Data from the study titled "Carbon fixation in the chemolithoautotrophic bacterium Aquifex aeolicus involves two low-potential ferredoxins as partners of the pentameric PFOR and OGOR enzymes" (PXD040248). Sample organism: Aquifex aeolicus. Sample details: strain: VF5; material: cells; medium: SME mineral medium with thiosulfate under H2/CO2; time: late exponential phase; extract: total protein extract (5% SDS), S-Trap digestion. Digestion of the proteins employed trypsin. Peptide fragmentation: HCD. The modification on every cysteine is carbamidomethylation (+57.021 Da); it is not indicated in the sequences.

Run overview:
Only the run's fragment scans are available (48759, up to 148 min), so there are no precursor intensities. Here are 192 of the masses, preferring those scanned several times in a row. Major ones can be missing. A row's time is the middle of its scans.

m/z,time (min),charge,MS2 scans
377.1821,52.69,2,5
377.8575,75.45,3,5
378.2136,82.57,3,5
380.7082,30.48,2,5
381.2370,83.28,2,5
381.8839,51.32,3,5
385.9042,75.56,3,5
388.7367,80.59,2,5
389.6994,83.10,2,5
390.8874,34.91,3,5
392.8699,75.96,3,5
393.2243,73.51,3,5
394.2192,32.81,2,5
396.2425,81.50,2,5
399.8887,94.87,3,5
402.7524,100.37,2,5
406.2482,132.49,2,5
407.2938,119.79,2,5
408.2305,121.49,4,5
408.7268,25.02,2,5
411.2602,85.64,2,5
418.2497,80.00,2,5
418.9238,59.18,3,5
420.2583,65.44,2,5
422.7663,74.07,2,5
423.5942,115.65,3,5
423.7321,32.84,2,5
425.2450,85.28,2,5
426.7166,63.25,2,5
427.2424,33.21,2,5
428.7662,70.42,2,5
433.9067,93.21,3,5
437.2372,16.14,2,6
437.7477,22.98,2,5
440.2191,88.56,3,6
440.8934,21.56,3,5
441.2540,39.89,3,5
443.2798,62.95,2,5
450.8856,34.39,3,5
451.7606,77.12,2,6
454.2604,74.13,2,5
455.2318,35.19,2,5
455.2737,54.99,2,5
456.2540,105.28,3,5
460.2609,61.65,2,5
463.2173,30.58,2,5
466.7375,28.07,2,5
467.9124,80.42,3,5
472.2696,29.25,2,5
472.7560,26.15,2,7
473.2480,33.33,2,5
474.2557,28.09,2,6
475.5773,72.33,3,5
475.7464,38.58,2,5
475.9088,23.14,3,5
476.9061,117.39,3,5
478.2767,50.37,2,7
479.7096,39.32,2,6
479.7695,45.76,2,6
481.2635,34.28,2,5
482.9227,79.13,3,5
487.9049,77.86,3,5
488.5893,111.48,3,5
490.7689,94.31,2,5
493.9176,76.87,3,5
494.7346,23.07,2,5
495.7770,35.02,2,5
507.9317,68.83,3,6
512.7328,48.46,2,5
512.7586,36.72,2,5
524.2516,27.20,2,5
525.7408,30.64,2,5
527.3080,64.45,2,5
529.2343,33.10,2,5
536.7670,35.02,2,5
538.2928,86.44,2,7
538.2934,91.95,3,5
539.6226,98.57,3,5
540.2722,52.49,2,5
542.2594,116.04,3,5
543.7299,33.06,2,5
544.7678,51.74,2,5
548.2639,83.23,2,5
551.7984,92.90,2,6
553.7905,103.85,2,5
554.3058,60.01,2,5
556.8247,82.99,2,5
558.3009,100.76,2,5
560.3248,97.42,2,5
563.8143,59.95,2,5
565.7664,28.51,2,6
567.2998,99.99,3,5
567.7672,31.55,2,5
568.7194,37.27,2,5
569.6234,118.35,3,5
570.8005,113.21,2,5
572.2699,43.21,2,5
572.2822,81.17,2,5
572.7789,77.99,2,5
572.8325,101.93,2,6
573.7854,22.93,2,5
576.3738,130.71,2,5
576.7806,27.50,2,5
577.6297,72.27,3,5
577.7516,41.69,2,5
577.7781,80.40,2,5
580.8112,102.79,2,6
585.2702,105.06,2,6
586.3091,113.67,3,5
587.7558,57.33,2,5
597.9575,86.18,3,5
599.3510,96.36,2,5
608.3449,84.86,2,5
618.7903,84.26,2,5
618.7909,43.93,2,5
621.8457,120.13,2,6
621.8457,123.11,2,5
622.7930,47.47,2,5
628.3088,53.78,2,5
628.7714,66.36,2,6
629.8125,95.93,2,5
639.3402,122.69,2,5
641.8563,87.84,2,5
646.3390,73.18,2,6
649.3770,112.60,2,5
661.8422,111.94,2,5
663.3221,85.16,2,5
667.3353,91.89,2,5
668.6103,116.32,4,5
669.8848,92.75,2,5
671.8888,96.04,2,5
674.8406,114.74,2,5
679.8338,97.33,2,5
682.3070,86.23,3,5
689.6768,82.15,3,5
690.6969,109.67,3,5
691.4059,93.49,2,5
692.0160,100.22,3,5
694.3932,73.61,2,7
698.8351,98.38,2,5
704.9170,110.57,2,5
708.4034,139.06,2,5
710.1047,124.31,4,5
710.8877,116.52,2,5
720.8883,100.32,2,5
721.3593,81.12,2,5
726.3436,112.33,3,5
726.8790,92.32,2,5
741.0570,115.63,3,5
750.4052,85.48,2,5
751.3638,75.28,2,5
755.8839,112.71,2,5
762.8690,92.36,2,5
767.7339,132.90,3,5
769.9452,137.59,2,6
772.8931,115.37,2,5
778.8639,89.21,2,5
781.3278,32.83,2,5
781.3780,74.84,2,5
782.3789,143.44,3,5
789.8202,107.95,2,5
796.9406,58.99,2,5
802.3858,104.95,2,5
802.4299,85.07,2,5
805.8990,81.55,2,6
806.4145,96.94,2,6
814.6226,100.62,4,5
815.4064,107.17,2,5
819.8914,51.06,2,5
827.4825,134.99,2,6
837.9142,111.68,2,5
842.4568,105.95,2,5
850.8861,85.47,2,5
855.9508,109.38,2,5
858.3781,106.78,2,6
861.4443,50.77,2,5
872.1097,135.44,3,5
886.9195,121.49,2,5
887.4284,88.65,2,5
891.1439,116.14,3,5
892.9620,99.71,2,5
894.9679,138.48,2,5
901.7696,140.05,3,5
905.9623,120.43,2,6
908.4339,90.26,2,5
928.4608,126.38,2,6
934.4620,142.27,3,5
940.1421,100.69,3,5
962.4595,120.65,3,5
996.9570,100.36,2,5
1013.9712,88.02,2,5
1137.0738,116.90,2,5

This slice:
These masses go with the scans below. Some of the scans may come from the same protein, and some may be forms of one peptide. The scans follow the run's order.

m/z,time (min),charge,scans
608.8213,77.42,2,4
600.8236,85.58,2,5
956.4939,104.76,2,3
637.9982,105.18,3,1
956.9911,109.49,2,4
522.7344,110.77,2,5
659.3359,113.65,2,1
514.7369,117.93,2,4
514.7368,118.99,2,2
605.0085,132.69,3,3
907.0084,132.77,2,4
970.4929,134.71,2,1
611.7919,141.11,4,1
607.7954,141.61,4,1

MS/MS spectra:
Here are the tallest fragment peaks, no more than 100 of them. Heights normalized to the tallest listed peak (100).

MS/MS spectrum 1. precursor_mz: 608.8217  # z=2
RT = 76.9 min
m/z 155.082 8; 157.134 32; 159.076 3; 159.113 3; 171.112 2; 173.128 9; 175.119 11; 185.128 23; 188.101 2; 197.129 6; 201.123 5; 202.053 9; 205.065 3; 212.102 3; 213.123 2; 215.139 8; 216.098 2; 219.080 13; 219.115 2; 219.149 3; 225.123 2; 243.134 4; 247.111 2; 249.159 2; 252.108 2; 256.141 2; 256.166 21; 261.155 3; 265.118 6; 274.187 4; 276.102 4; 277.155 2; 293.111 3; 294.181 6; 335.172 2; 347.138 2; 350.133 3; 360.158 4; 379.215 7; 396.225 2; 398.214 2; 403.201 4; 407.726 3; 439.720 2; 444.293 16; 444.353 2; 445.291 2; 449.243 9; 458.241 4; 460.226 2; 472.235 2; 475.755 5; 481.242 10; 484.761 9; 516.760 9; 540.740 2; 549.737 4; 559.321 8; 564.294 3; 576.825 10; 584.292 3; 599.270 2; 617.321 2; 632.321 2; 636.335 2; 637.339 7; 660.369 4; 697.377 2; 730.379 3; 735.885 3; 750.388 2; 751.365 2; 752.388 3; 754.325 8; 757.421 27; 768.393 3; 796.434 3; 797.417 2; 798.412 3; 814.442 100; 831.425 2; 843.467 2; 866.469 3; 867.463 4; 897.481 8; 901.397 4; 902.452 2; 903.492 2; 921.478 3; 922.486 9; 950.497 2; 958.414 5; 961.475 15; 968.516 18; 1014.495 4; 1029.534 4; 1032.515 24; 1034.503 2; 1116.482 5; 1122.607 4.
Best hit: AIAM[+15.9949]GPTDGLVR
Assignment confidence: very strong
Not ruled out: -
What each peak is:
ion	m/z
y1	175.12
y2	274.19
y4	444.29
y5	559.32
y6	660.37
y7	757.42
y7^2+	379.22
y8	814.44
y8^2+	407.73
y9	961.48
y9^2+	481.24
y10	1032.52
y10^2+	516.76
b2	185.13
b3	256.17
b4	403.20
b5	460.23
y8-H2O	796.43
y8-NH3	797.42
y9-CH4SO	897.48
y9-CH4SO^2+	449.24
y9-H2O^2+	472.24
y10-CH4SO	968.52
y10-H2O	1014.50
y10-CH4SO^2+	484.76
y11-H2O^2+	564.29
b5-CH4SO	396.23
a2	157.13
precursor-CH4SO^2+	576.83
GP internal	155.08
GL internal	171.11
M[+15.9949]G internal	205.07
AM[+15.9949] internal	219.08
AM[+15.9949]G internal	276.10

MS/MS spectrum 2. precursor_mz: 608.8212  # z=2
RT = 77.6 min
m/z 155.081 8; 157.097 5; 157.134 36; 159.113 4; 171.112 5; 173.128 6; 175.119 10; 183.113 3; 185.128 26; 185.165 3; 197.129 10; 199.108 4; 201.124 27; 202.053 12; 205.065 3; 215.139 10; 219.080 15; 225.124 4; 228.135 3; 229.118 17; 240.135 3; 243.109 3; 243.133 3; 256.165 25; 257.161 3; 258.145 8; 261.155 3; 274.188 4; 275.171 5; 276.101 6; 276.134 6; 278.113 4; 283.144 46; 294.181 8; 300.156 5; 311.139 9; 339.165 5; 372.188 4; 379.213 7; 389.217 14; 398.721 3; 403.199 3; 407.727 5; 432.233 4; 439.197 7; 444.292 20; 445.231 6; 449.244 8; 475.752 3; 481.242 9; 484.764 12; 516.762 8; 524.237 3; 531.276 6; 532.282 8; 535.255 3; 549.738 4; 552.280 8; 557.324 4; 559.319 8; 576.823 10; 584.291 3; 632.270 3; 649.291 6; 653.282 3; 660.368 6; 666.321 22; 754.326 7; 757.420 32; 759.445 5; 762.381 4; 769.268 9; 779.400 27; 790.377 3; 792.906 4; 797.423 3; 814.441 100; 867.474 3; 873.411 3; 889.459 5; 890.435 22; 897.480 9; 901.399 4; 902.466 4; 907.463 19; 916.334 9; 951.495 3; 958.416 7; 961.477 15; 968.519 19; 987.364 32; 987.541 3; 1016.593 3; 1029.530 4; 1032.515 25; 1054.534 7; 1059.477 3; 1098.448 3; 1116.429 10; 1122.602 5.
The same precursor as scan 1. Recurring here: that scan's y7, y7^2+, y8, y8^2+, y9, y9^2+, y10 and y10^2+.
Best hit: AIAM[+15.9949]GPTDGLVR
Assignment confidence: very strong
Not ruled out: -
What each peak is:
ion	m/z
y1	175.12
y2	274.19
y4	444.29
y5	559.32
y6	660.37
y7	757.42
y7^2+	379.21
y8	814.44
y8^2+	407.73
y9	961.48
y9^2+	481.24
y10	1032.52
y10^2+	516.76
b2	185.13
b3	256.17
b4	403.20
y2-NH3	257.16
y8-H2O^2+	398.72
y9-CH4SO	897.48
y9-CH4SO^2+	449.24
y10-CH4SO	968.52
y10-CH4SO^2+	484.76
a2	157.13
precursor-CH4SO^2+	576.82
AM[+15.9949]G internal	276.10
Another precursor seems to contribute: YFQLNYNQK, 2+, precursor 609.30. Ions: y2 275.17, b2 311.14, y3 389.22, b3 439.20, b4 552.28, b5 666.32, y6 779.40, y7 907.46, y8 1054.53

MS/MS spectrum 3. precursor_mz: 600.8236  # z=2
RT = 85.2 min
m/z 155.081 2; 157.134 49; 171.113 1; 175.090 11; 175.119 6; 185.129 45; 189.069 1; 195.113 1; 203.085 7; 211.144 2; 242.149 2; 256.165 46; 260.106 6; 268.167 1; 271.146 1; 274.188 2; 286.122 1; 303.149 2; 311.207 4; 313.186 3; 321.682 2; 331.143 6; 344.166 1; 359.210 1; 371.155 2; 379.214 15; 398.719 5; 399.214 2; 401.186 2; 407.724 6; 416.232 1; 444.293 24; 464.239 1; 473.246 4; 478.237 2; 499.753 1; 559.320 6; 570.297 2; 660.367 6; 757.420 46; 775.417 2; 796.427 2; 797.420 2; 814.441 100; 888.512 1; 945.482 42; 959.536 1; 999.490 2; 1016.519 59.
Against scan 2, the neutral mass is about 16.00 Da lighter. Shared peaks include that scan's y2, y4, y5, y6, y7, y7^2+, y8 and y8^2+. Shifted by that mass, divided by the ion's charge: that scan's y9 to 945.48, y9^2+ to 473.25, y10 to 1016.52.
Best hit: AIAMGPTDGLVR
Assignment confidence: very strong
Not ruled out: -
What each peak is:
ion	m/z
y1	175.12
y2	274.19
y4	444.29
y5	559.32
y6	660.37
y7	757.42
y7^2+	379.21
y8	814.44
y8^2+	407.72
y9	945.48
y9^2+	473.25
y10	1016.52
b2	185.13
b3	256.17
y6-H2O^2+	321.68
y8-H2O	796.43
y8-NH3	797.42
y8-H2O^2+	398.72
y8-NH3^2+	399.21
y9-H2O^2+	464.24
y10-NH3	999.49
y10-H2O^2+	499.75
a2	157.13
GP internal	155.08
GL internal	171.11
AM-CO internal	175.09
MG internal	189.07
AM internal	203.09
AMG internal	260.11
MGP internal	286.12
GPTD internal	371.16

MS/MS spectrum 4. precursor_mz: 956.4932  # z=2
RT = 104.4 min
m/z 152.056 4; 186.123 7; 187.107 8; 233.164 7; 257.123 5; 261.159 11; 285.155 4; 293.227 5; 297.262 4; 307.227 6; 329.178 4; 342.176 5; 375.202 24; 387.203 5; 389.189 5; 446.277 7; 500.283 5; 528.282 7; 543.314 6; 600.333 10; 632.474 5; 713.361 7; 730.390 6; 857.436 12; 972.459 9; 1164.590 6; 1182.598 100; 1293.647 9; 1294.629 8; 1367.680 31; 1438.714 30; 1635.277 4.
Best hit: IFNVAGQPIDEQGPVEAK
Assignment confidence: very strong
Not ruled out: -
What each peak is:
ion	m/z
y5	543.31
y6	600.33
y8	857.44
y9	972.46
y11	1182.60
y13	1367.68
y14	1438.71
b2	261.16
b3	375.20
b7	730.39
y3-H2O	329.18
y11-H2O	1164.59
b5-NH3	528.28
b7-NH3	713.36
a2	233.16
AGQ internal	257.12
NVA internal	285.16
NVAG internal	342.18

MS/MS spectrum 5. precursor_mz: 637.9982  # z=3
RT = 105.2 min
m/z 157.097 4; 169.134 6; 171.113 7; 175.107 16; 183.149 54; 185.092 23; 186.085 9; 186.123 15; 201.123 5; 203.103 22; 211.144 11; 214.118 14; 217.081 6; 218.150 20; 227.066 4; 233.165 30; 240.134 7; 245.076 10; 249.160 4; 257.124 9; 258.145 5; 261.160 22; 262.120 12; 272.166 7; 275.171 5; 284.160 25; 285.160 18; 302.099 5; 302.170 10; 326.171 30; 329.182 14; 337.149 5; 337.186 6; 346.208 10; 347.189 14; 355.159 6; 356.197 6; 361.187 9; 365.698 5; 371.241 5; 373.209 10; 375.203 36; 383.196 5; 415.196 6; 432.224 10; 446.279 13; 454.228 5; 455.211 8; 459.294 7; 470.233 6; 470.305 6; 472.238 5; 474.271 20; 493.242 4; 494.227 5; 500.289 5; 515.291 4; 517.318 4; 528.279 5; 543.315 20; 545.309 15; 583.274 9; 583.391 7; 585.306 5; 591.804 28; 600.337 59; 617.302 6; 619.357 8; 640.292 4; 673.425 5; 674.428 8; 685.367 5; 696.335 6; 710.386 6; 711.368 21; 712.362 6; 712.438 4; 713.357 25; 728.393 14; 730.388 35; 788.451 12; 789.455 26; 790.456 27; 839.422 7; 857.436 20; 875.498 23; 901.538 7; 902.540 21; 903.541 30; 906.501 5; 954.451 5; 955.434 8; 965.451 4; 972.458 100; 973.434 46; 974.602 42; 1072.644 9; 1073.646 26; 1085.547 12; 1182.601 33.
The same neutral mass as scan 4, in a different charge state. Shared peaks include scan 4's b2, b3, b7, y5, y6, y8, y9 and y11.
Best hit: IFNVAGQPIDEQGPVEAK
Assignment confidence: very strong
Not ruled out: -
What each peak is:
ion	m/z
y2	218.15
y3	347.19
y5	543.32
y6	600.34
y7	728.39
y8	857.44
y9	972.46
y10	1085.55
y11	1182.60
y11^2+	591.80
b2	261.16
b3	375.20
b4	474.27
b5	545.31
b7	730.39
y2-NH3	201.12
y3-H2O	329.18
y7-H2O	710.39
y7-NH3	711.37
y8-H2O	839.42
y9-H2O	954.45
y9-NH3	955.43
b5-NH3	528.28
b6-NH3	585.31
b7-NH3	713.36
a2	233.17
a4	446.28
VA internal	171.11
PI-CO internal	183.15
NV-CO internal	186.12
PI internal	211.14
NV internal	214.12
DE-CO internal	217.08
DE-H2O internal	227.07
DE internal	245.08
AGQ internal	257.12
FN internal	262.12
PID internal	326.17
FNV internal	361.19
FNVA internal	432.22
QPID internal	454.23
PIDE internal	455.21
PIDEQ internal	583.27
PIDEQG internal	640.29
Another precursor seems to contribute: TTVAIDTILAQK, 2+, precursor 637.37. Ions: b2 203.10, y2 275.17, b3 302.17, y3 346.21, b4 373.21, y4 459.29, y6 673.43, y7 788.45, y8 901.54

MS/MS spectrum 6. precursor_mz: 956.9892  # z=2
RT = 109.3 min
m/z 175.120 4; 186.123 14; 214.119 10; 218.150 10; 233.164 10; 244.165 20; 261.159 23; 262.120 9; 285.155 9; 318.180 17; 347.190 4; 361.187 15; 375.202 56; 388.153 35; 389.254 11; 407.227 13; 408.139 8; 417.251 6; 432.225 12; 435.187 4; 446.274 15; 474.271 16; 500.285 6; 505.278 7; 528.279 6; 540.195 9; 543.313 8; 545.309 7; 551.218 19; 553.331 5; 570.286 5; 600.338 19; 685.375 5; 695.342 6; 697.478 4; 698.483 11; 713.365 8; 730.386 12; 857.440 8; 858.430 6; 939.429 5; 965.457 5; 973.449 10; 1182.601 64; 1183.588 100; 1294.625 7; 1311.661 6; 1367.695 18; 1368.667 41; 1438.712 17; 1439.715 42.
Relative to scan 5, the neutral mass is about 0.99 Da heavier. The peaks in common include scan 5's b3, b4, b5, b7, y2, y3, y5 and y6. Shifted by that mass: that scan's y8 to 858.43, y9 to 973.45, y11 to 1183.59.
Best hit: IFNVAGQPIDEQ[+0.9840]GPVEAK
Assignment confidence: strong
Not ruled out: -
What each peak is:
ion	m/z
y2	218.15
y3	347.19
y5	543.31
y6	600.34
y8	858.43
y9	973.45
y11	1183.59
y12	1311.66
y13	1368.67
y14	1439.72
b2	261.16
b3	375.20
b4	474.27
b5	545.31
b7	730.39
y12-NH3	1294.63
b5-NH3	528.28
b7-NH3	713.37
a2	233.16
a4	446.27
NV-CO internal	186.12
NV internal	214.12
FN internal	262.12
NVA internal	285.16
FNV internal	361.19
FNVA internal	432.23

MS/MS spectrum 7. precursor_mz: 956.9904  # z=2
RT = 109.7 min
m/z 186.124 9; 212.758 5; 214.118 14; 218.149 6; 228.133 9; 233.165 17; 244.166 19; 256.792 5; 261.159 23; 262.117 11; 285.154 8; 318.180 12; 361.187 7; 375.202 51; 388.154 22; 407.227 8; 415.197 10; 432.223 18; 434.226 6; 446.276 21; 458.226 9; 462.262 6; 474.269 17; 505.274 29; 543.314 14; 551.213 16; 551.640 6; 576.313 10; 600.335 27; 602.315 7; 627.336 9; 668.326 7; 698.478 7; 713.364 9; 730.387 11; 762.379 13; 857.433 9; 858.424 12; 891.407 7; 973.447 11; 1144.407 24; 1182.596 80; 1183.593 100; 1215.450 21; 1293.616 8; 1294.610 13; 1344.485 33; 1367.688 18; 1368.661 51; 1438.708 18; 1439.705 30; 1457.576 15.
The same precursor as scan 6 and at about the same time. Recurring here: scan 6's y2, y5, y6, y8, y9, y11, y13 and y14.
Best hit: IFNVAGQPIDEQ[+0.9840]GPVEAK
Assignment confidence: strong
Not ruled out: -
What each peak is:
ion	m/z
y2	218.15
y5	543.31
y6	600.34
y8	858.42
y9	973.45
y11	1183.59
y13	1368.66
y14	1439.71
b2	261.16
b3	375.20
b4	474.27
b7	730.39
y12-NH3	1294.61
b7-NH3	713.36
a2	233.17
a4	446.28
NV-CO internal	186.12
NV internal	214.12
VAG internal	228.13
FN internal	262.12
NVA internal	285.15
FNV internal	361.19
FNVA internal	432.22

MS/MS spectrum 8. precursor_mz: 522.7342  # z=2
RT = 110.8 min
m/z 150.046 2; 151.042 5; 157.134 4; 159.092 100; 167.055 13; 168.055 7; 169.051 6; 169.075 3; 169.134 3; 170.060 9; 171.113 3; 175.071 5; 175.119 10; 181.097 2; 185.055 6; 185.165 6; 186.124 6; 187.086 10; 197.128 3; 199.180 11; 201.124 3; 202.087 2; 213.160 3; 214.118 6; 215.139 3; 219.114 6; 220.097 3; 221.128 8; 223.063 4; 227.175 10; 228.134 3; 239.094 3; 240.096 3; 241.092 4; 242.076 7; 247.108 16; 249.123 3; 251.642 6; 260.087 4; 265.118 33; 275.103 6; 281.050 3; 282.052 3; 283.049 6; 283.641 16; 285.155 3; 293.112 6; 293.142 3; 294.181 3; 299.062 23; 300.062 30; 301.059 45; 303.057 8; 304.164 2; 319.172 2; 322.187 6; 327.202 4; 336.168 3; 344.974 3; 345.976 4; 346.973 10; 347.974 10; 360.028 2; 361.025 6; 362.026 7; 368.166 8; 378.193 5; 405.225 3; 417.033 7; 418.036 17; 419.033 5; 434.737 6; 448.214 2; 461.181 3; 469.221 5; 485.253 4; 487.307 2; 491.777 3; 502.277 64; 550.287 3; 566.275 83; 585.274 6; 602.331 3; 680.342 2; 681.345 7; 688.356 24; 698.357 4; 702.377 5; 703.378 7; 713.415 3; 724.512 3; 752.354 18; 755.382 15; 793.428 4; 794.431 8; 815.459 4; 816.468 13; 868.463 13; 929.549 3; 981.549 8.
Best hit: EYWPM[+15.9949]FR
Assignment confidence: very strong
Not ruled out: -
What each peak is:
ion	m/z
y1	175.12
y2	322.19
y3	469.22
y4	566.28
y4^2+	283.64
y5	752.35
b2	293.11
y3-CH4SO	405.23
y4-CH4SO	502.28
y4-CH4SO^2+	251.64
y5-CH4SO	688.36
y5-NH3^2+	368.17
b2-H2O	275.10
b3-H2O	461.18
a2	265.12
W immonium	159.09

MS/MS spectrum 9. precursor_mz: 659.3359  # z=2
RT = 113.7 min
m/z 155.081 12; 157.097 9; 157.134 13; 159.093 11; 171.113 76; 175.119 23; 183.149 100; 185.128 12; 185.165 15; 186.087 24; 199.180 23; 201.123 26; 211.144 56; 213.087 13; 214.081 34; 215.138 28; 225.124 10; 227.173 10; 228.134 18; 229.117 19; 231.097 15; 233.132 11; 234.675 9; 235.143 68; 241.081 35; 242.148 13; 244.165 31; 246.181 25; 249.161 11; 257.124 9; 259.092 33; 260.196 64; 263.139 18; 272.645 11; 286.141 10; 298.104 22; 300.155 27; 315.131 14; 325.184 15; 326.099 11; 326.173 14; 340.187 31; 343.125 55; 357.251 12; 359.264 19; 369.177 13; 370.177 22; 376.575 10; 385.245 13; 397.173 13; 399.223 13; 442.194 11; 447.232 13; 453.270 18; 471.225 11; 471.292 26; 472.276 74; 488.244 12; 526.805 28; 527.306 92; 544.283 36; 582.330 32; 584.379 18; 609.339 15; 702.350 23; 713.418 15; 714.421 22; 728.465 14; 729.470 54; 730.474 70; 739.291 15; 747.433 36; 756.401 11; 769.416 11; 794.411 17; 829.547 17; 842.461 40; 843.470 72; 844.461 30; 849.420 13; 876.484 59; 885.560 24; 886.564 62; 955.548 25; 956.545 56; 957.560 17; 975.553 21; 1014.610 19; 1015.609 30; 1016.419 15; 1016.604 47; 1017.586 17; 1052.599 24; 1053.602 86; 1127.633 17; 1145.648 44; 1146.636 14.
Best hit: [+27.9949]-GQEVEYLGGPIK
Assignment confidence: strong
Not ruled out: -
What each peak is:
ion	m/z
y2	260.20
y3	357.25
y5	471.29
y6	584.38
y7	747.43
y8	876.48
y9	975.55
b2	214.08
b3	343.13
b4	442.19
y10-NH3^2+	544.28
b3-NH3	326.10
a2	186.09
a3	315.13

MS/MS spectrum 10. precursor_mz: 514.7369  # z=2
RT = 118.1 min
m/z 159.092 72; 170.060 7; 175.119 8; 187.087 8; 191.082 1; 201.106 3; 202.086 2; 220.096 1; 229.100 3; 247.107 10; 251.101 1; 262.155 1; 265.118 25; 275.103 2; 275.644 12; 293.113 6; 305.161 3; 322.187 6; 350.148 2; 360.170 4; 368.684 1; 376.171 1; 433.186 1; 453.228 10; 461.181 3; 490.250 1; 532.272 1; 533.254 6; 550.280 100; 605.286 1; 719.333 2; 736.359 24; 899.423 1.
Against scan 8, this peptide measures about 15.99 Da lighter. The peaks in common include that scan's b2, y1 and y2. Shifted by that mass, divided by the ion's charge: scan 8's y3 to 453.23, y4 to 550.28, y4^2+ to 275.64, y5 to 736.36.
Best hit: EYWPMFR
Assignment confidence: very strong
Not ruled out: -
What each peak is:
ion	m/z
y1	175.12
y2	322.19
y3	453.23
y4	550.28
y4^2+	275.64
y5	736.36
y5^2+	368.68
y6	899.42
b2	293.11
y2-NH3	305.16
y4-H2O	532.27
y4-NH3	533.25
y5-NH3	719.33
y5-NH3^2+	360.17
b2-H2O	275.10
b3-H2O	461.18
a2	265.12
PM-CO internal	201.11
PM internal	229.10
YW internal	350.15
PMF internal	376.17
W immonium	159.09

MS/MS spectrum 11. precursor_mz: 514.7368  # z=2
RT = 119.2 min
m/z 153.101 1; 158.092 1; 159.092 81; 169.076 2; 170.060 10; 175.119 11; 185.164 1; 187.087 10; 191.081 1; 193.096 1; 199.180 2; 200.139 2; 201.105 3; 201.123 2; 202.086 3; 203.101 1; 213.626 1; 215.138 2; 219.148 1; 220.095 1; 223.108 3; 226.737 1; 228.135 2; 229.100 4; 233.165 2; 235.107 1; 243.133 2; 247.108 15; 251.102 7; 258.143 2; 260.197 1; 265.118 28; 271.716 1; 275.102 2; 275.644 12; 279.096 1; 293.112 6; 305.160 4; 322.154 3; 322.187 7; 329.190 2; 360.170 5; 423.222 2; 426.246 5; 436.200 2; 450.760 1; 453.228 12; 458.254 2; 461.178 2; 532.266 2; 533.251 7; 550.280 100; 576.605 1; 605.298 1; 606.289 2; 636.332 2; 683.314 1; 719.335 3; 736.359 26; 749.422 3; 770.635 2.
The same precursor as scan 10. The peaks in common include that scan's b2, y1, y2, y3, y4, y4^2+ and y5.
Best hit: EYWPMFR
Assignment confidence: very strong
Not ruled out: -
What each peak is:
ion	m/z
y1	175.12
y2	322.19
y3	453.23
y4	550.28
y4^2+	275.64
y5	736.36
b2	293.11
y1-NH3	158.09
y2-NH3	305.16
y3-NH3	436.20
y4-H2O	532.27
y4-NH3	533.25
y5-NH3	719.34
y5-NH3^2+	360.17
b2-H2O	275.10
b3-H2O	461.18
a2	265.12
PM-CO internal	201.11
PM internal	229.10
W immonium	159.09

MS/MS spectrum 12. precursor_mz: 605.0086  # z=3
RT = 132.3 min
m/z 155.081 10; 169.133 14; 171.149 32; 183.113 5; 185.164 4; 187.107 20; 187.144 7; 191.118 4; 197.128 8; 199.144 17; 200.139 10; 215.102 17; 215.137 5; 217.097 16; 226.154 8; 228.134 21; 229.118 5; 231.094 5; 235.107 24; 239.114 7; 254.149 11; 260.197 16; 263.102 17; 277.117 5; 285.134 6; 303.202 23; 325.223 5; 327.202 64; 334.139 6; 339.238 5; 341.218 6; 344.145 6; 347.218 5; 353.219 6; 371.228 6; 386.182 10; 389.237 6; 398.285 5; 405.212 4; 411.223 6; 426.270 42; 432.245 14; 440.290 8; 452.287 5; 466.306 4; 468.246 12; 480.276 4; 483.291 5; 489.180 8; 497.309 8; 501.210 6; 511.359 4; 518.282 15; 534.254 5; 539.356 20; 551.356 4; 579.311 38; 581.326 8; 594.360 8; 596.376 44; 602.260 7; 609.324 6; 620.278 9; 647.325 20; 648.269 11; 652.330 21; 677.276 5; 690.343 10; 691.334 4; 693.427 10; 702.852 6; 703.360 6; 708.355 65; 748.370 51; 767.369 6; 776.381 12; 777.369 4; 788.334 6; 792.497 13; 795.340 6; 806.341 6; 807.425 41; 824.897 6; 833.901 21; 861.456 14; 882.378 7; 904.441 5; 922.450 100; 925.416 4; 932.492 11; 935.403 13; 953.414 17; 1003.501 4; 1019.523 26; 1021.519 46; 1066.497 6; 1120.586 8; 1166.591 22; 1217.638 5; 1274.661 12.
Best hit: VVQVIGPVVDVEFEGVK
Assignment confidence: very strong
Not ruled out: -
What each peak is:
ion	m/z
y3	303.20
y4	432.25
y5	579.31
y6	708.36
y7	807.43
y8	922.45
y9	1021.52
y10	1120.59
y11	1217.64
y11^2+	609.32
y12	1274.66
b2	199.14
b3	327.20
b4	426.27
b5	539.36
b6	596.38
b7	693.43
b8	792.50
y6-H2O	690.34
y6-NH3	691.33
y8-H2O	904.44
y9-H2O	1003.50
a2	171.15
a5	511.36
GP internal	155.08
PV-CO internal	169.13
VD-CO internal	187.11
PV internal	197.13
VQ-CO internal	200.14
VD internal	215.10
VQ internal	228.13
VE internal	229.12
GPV internal	254.15
EF internal	277.12
FEG internal	334.14
QVI internal	341.22
DVE internal	344.15
GPVV internal	353.22
PVVD internal	411.22
Another precursor seems to contribute: FDFTHFSALTEEELK, 3+, precursor 605.29. Ions: y2 260.20, b2 263.10, y3 389.24, y4 518.28, y5 647.33, y6 748.37, b6 795.34, y7 861.46, b7 882.38, y8 932.49, b8 953.41, y9 1019.52, b9 1066.50, y10 1166.59

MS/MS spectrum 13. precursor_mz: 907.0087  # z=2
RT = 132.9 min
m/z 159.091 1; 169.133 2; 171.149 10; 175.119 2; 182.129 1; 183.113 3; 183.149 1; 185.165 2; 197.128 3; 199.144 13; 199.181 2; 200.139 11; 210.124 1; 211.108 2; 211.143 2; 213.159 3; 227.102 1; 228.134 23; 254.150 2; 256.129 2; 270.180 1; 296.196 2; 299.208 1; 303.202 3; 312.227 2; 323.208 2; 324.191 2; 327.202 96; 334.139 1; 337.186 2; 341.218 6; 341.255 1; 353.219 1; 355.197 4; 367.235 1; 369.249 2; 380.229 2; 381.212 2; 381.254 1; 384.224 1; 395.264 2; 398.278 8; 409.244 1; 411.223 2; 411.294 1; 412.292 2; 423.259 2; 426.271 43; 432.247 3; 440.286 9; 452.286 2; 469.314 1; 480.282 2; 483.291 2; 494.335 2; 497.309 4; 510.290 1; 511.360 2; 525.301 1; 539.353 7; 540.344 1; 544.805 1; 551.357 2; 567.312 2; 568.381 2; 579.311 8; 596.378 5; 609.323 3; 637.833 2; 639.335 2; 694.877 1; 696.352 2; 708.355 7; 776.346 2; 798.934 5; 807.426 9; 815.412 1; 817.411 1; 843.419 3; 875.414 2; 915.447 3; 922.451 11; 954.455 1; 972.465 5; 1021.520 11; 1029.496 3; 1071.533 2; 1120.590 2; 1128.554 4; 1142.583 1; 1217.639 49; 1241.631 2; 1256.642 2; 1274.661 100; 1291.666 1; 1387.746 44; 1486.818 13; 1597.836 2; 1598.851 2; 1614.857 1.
Same neutral mass as scan 12, at another charge. Recurring here: scan 12's y6, y7, y8, y9, y10, y11, y11^2+ and y12.
Best hit: VVQVIGPVVDVEFEGVK
Assignment confidence: very strong
Not ruled out: -
What each peak is:
ion	m/z
y3	303.20
y4	432.25
y5	579.31
y6	708.36
y7	807.43
y8	922.45
y9	1021.52
y10	1120.59
y11	1217.64
y11^2+	609.32
y12	1274.66
y12^2+	637.83
y13	1387.75
y14	1486.82
b2	199.14
b3	327.20
b4	426.27
b5	539.35
b6	596.38
y12-H2O	1256.64
y15-NH3	1597.84
y15-H2O^2+	798.93
b4-NH3	409.24
a2	171.15
a3	299.21
a4	398.28
a5	511.36
a6	568.38
PV-CO internal	169.13
VI-CO internal	185.17
PV internal	197.13
VQ-CO internal	200.14
VI internal	213.16
VQ internal	228.13
GPV internal	254.15
VIG internal	270.18
PVV internal	296.20
FEG internal	334.14
QVI internal	341.22
GPVV internal	353.22
VIGP internal	367.24
PVVD internal	411.22
VQVI internal	440.29
PVVDV internal	510.29
PVVDVE internal	639.34
y15-NH3 isotope	1598.85

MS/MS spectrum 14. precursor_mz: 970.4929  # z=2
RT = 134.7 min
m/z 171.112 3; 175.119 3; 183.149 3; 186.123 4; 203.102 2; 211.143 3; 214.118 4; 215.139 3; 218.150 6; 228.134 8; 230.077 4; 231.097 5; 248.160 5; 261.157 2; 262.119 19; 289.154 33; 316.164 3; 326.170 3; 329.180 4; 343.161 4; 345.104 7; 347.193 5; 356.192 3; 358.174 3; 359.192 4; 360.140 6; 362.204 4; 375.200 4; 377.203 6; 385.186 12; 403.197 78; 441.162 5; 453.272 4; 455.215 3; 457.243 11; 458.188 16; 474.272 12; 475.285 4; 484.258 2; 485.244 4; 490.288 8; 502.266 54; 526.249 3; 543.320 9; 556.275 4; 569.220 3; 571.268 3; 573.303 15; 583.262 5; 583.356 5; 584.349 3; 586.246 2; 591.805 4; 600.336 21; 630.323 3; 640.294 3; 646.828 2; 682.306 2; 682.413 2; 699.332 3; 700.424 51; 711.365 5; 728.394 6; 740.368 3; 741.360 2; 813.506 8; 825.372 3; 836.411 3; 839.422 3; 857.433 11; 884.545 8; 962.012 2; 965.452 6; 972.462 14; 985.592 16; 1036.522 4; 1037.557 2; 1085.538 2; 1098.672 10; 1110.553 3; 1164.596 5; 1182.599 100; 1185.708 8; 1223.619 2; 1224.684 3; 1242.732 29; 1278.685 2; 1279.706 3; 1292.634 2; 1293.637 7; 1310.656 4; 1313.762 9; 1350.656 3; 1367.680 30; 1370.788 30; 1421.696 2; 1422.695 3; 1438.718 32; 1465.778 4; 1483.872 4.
Relative to scan 5, the neutral mass is about 28.00 Da heavier. Shared peaks include that scan's y3, y6, y7, y8, y9, y10, y11 and y11^2+. Moved by the same mass: that scan's b2 to 289.15, b3 to 403.20, b4 to 502.27, b5 to 573.30.
Best hit: [+27.9949]-IFNVAGQPIDEQGPVEAK
Assignment confidence: moderate
Not ruled out: -
What each peak is:
ion	m/z
y2	218.15
y3	347.19
y6	600.34
y7	728.39
y8	857.43
y9	972.46
y10	1085.54
y11	1182.60
y11^2+	591.81
y12	1310.66
y13	1367.68
y14	1438.72
b2	289.15
b3	403.20
b4	502.27
b5	573.30
b6	630.32
y3-H2O	329.18
y7-NH3	711.37
y8-H2O	839.42
y11-H2O	1164.60
y12-NH3	1293.64
y12-H2O^2+	646.83
y13-NH3	1350.66
y14-NH3	1421.70
b3-H2O	385.19
b4-H2O	484.26
b4-NH3	485.24
b5-NH3	556.28
b7-H2O	740.37
b7-NH3	741.36
a2	261.16
a3	375.20
a4	474.27
VA internal	171.11
PI-CO internal	183.15
NV-CO internal	186.12
PI internal	211.14
NV internal	214.12
VAG internal	228.13
FN internal	262.12
PID internal	326.17
VAGQ internal	356.19
PIDE internal	455.22
PIDEQG internal	640.29
y14-NH3 isotope	1422.70

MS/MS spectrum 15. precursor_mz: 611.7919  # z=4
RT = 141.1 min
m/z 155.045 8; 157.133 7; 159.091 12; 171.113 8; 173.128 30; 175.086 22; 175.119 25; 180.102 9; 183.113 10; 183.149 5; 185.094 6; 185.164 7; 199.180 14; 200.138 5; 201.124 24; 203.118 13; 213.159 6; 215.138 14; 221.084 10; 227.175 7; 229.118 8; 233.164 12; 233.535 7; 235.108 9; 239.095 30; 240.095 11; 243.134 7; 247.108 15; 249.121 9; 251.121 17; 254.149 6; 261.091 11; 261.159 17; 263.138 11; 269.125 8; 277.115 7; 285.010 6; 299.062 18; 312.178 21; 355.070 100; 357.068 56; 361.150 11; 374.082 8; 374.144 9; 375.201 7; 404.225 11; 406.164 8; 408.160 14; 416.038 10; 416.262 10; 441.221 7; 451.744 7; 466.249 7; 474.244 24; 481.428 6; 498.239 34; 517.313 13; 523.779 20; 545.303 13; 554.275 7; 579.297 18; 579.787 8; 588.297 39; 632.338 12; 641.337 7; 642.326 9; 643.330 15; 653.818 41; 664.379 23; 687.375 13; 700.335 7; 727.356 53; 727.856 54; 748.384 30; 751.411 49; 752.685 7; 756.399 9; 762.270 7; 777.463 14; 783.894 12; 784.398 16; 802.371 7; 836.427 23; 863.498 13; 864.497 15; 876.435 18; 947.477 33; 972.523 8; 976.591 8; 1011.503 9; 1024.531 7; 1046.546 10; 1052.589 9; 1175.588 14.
Best hit: GNW[+15.9949]FEEVLFMEVAQHIGEHR
Assignment confidence: very strong
Not ruled out: -
What each peak is:
ion	m/z
y1	175.12
y2	312.18
y3	441.22
y4	498.24
y6	748.38
y7	876.44
y8	947.48
y8^2+	474.24
y9	1046.55
y9^2+	523.78
y10	1175.59
y10^2+	588.30
y11^2+	653.82
y12^2+	727.36
y13^2+	783.89
b3	374.14
y10-H2O^2+	579.30
y10-NH3^2+	579.79
b2-NH3	155.05
b6-NH3	762.27
FME internal	408.16
W immonium	159.09
y12^2+ isotope	727.86
y13^2+ isotope	784.40

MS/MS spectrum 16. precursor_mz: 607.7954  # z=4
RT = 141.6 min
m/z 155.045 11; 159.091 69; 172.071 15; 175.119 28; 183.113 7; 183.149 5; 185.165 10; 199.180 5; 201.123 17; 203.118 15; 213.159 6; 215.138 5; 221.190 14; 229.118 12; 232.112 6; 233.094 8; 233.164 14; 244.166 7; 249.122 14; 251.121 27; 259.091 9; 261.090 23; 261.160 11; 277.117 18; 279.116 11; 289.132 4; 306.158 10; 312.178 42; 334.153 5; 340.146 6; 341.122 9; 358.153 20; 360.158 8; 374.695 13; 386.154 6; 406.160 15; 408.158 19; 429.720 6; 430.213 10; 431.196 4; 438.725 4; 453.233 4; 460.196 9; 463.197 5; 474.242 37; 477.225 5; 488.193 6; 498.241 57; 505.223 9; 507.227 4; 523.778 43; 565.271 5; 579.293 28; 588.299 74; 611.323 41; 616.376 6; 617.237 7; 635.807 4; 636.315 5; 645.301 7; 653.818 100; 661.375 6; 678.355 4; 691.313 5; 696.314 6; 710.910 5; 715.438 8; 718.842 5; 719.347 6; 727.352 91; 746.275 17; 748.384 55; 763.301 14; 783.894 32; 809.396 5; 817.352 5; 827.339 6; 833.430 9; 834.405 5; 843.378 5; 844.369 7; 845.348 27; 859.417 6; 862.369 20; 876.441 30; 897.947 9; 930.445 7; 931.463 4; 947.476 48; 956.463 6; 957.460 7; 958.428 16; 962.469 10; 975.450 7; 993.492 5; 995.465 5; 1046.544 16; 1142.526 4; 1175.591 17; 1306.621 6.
Against scan 15, this peptide measures about 15.99 Da lighter. Shared peaks include that scan's y8^2+, y9, y9^2+, y10, y10^2+, y11^2+, y12^2+ and y13^2+. Moved by the same mass: scan 15's b3 to 358.15.
Best hit: GNWFEEVLFMEVAQHIGEHR
Assignment confidence: very strong
Not ruled out: -
What each peak is:
ion	m/z
y1	175.12
y2	312.18
y4	498.24
y5	611.32
y6	748.38
y6^2+	374.70
y7	876.44
y7^2+	438.73
y8	947.48
y8^2+	474.24
y9	1046.54
y9^2+	523.78
y10	1175.59
y10^2+	588.30
y11	1306.62
y11^2+	653.82
y12^2+	727.35
y13^2+	783.89
y14^2+	833.43
y15^2+	897.95
y16^2+	962.47
b2	172.07
b3	358.15
b4	505.22
b6	763.30
b7	862.37
b8	975.45
y7-NH3	859.42
y7-H2O^2+	429.72
y7-NH3^2+	430.21
y8-NH3	930.45
y10-H2O^2+	579.29
y11-NH3^2+	645.30
y12-NH3^2+	718.84
b2-NH3	155.05
b3-NH3	341.12
b4-NH3	488.19
b5-NH3	617.24
b6-NH3	746.28
b7-H2O	844.37
b7-NH3	845.35
b8-NH3	958.43
a4	477.23
VL-CO internal	185.17
EV-CO internal	201.12
VL internal	213.16
EV internal	229.12
ME-CO internal	233.09
LF-CO internal	233.16
FE-CO internal	249.12
FM-CO internal	251.12
EE internal	259.09
ME internal	261.09
LF internal	261.16
FE internal	277.12
FM internal	279.12
WF-CO internal	306.16
WF internal	334.15
MEV internal	360.16
FEE internal	406.16
FME internal	408.16
MEVA internal	431.20
WFE internal	463.20
FMEV internal	507.23
W immonium	159.09
y12-NH3^2+ isotope	719.35

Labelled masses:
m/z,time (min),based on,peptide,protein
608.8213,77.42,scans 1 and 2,AIAM[+15.9949]GPTDGLVR,atpD
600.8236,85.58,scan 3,AIAMGPTDGLVR,atpD
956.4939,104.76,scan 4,IFNVAGQPIDEQGPVEAK,atpD
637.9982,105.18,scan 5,IFNVAGQPIDEQGPVEAK,atpD
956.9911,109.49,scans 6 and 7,IFNVAGQPIDEQ[+0.9840]GPVEAK,atpD
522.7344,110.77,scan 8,EYWPM[+15.9949]FR,atpD
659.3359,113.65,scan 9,[+27.9949]-GQEVEYLGGPIK,atpD
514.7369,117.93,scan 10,EYWPMFR,atpD
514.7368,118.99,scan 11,EYWPMFR,atpD
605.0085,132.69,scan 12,VVQVIGPVVDVEFEGVK,atpD
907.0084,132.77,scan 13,VVQVIGPVVDVEFEGVK,atpD
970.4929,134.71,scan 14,[+27.9949]-IFNVAGQPIDEQGPVEAK (uncertain),"atpD, if the peptide is right"
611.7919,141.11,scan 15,GNW[+15.9949]FEEVLFMEVAQHIGEHR,atpD
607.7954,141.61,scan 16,GNWFEEVLFMEVAQHIGEHR,atpD

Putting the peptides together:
- Scans 1, 2, 3, 4, 5, 6, 7, 8, 9, 10, 11, 12, 13, 15 and 16: 6 peptides of ATP synthase subunit beta (atpD, O67828). These scans cover residues 9-25, 45-64, 67-90 and 101-125 of its 478 residues. Scan 14 may belong here too.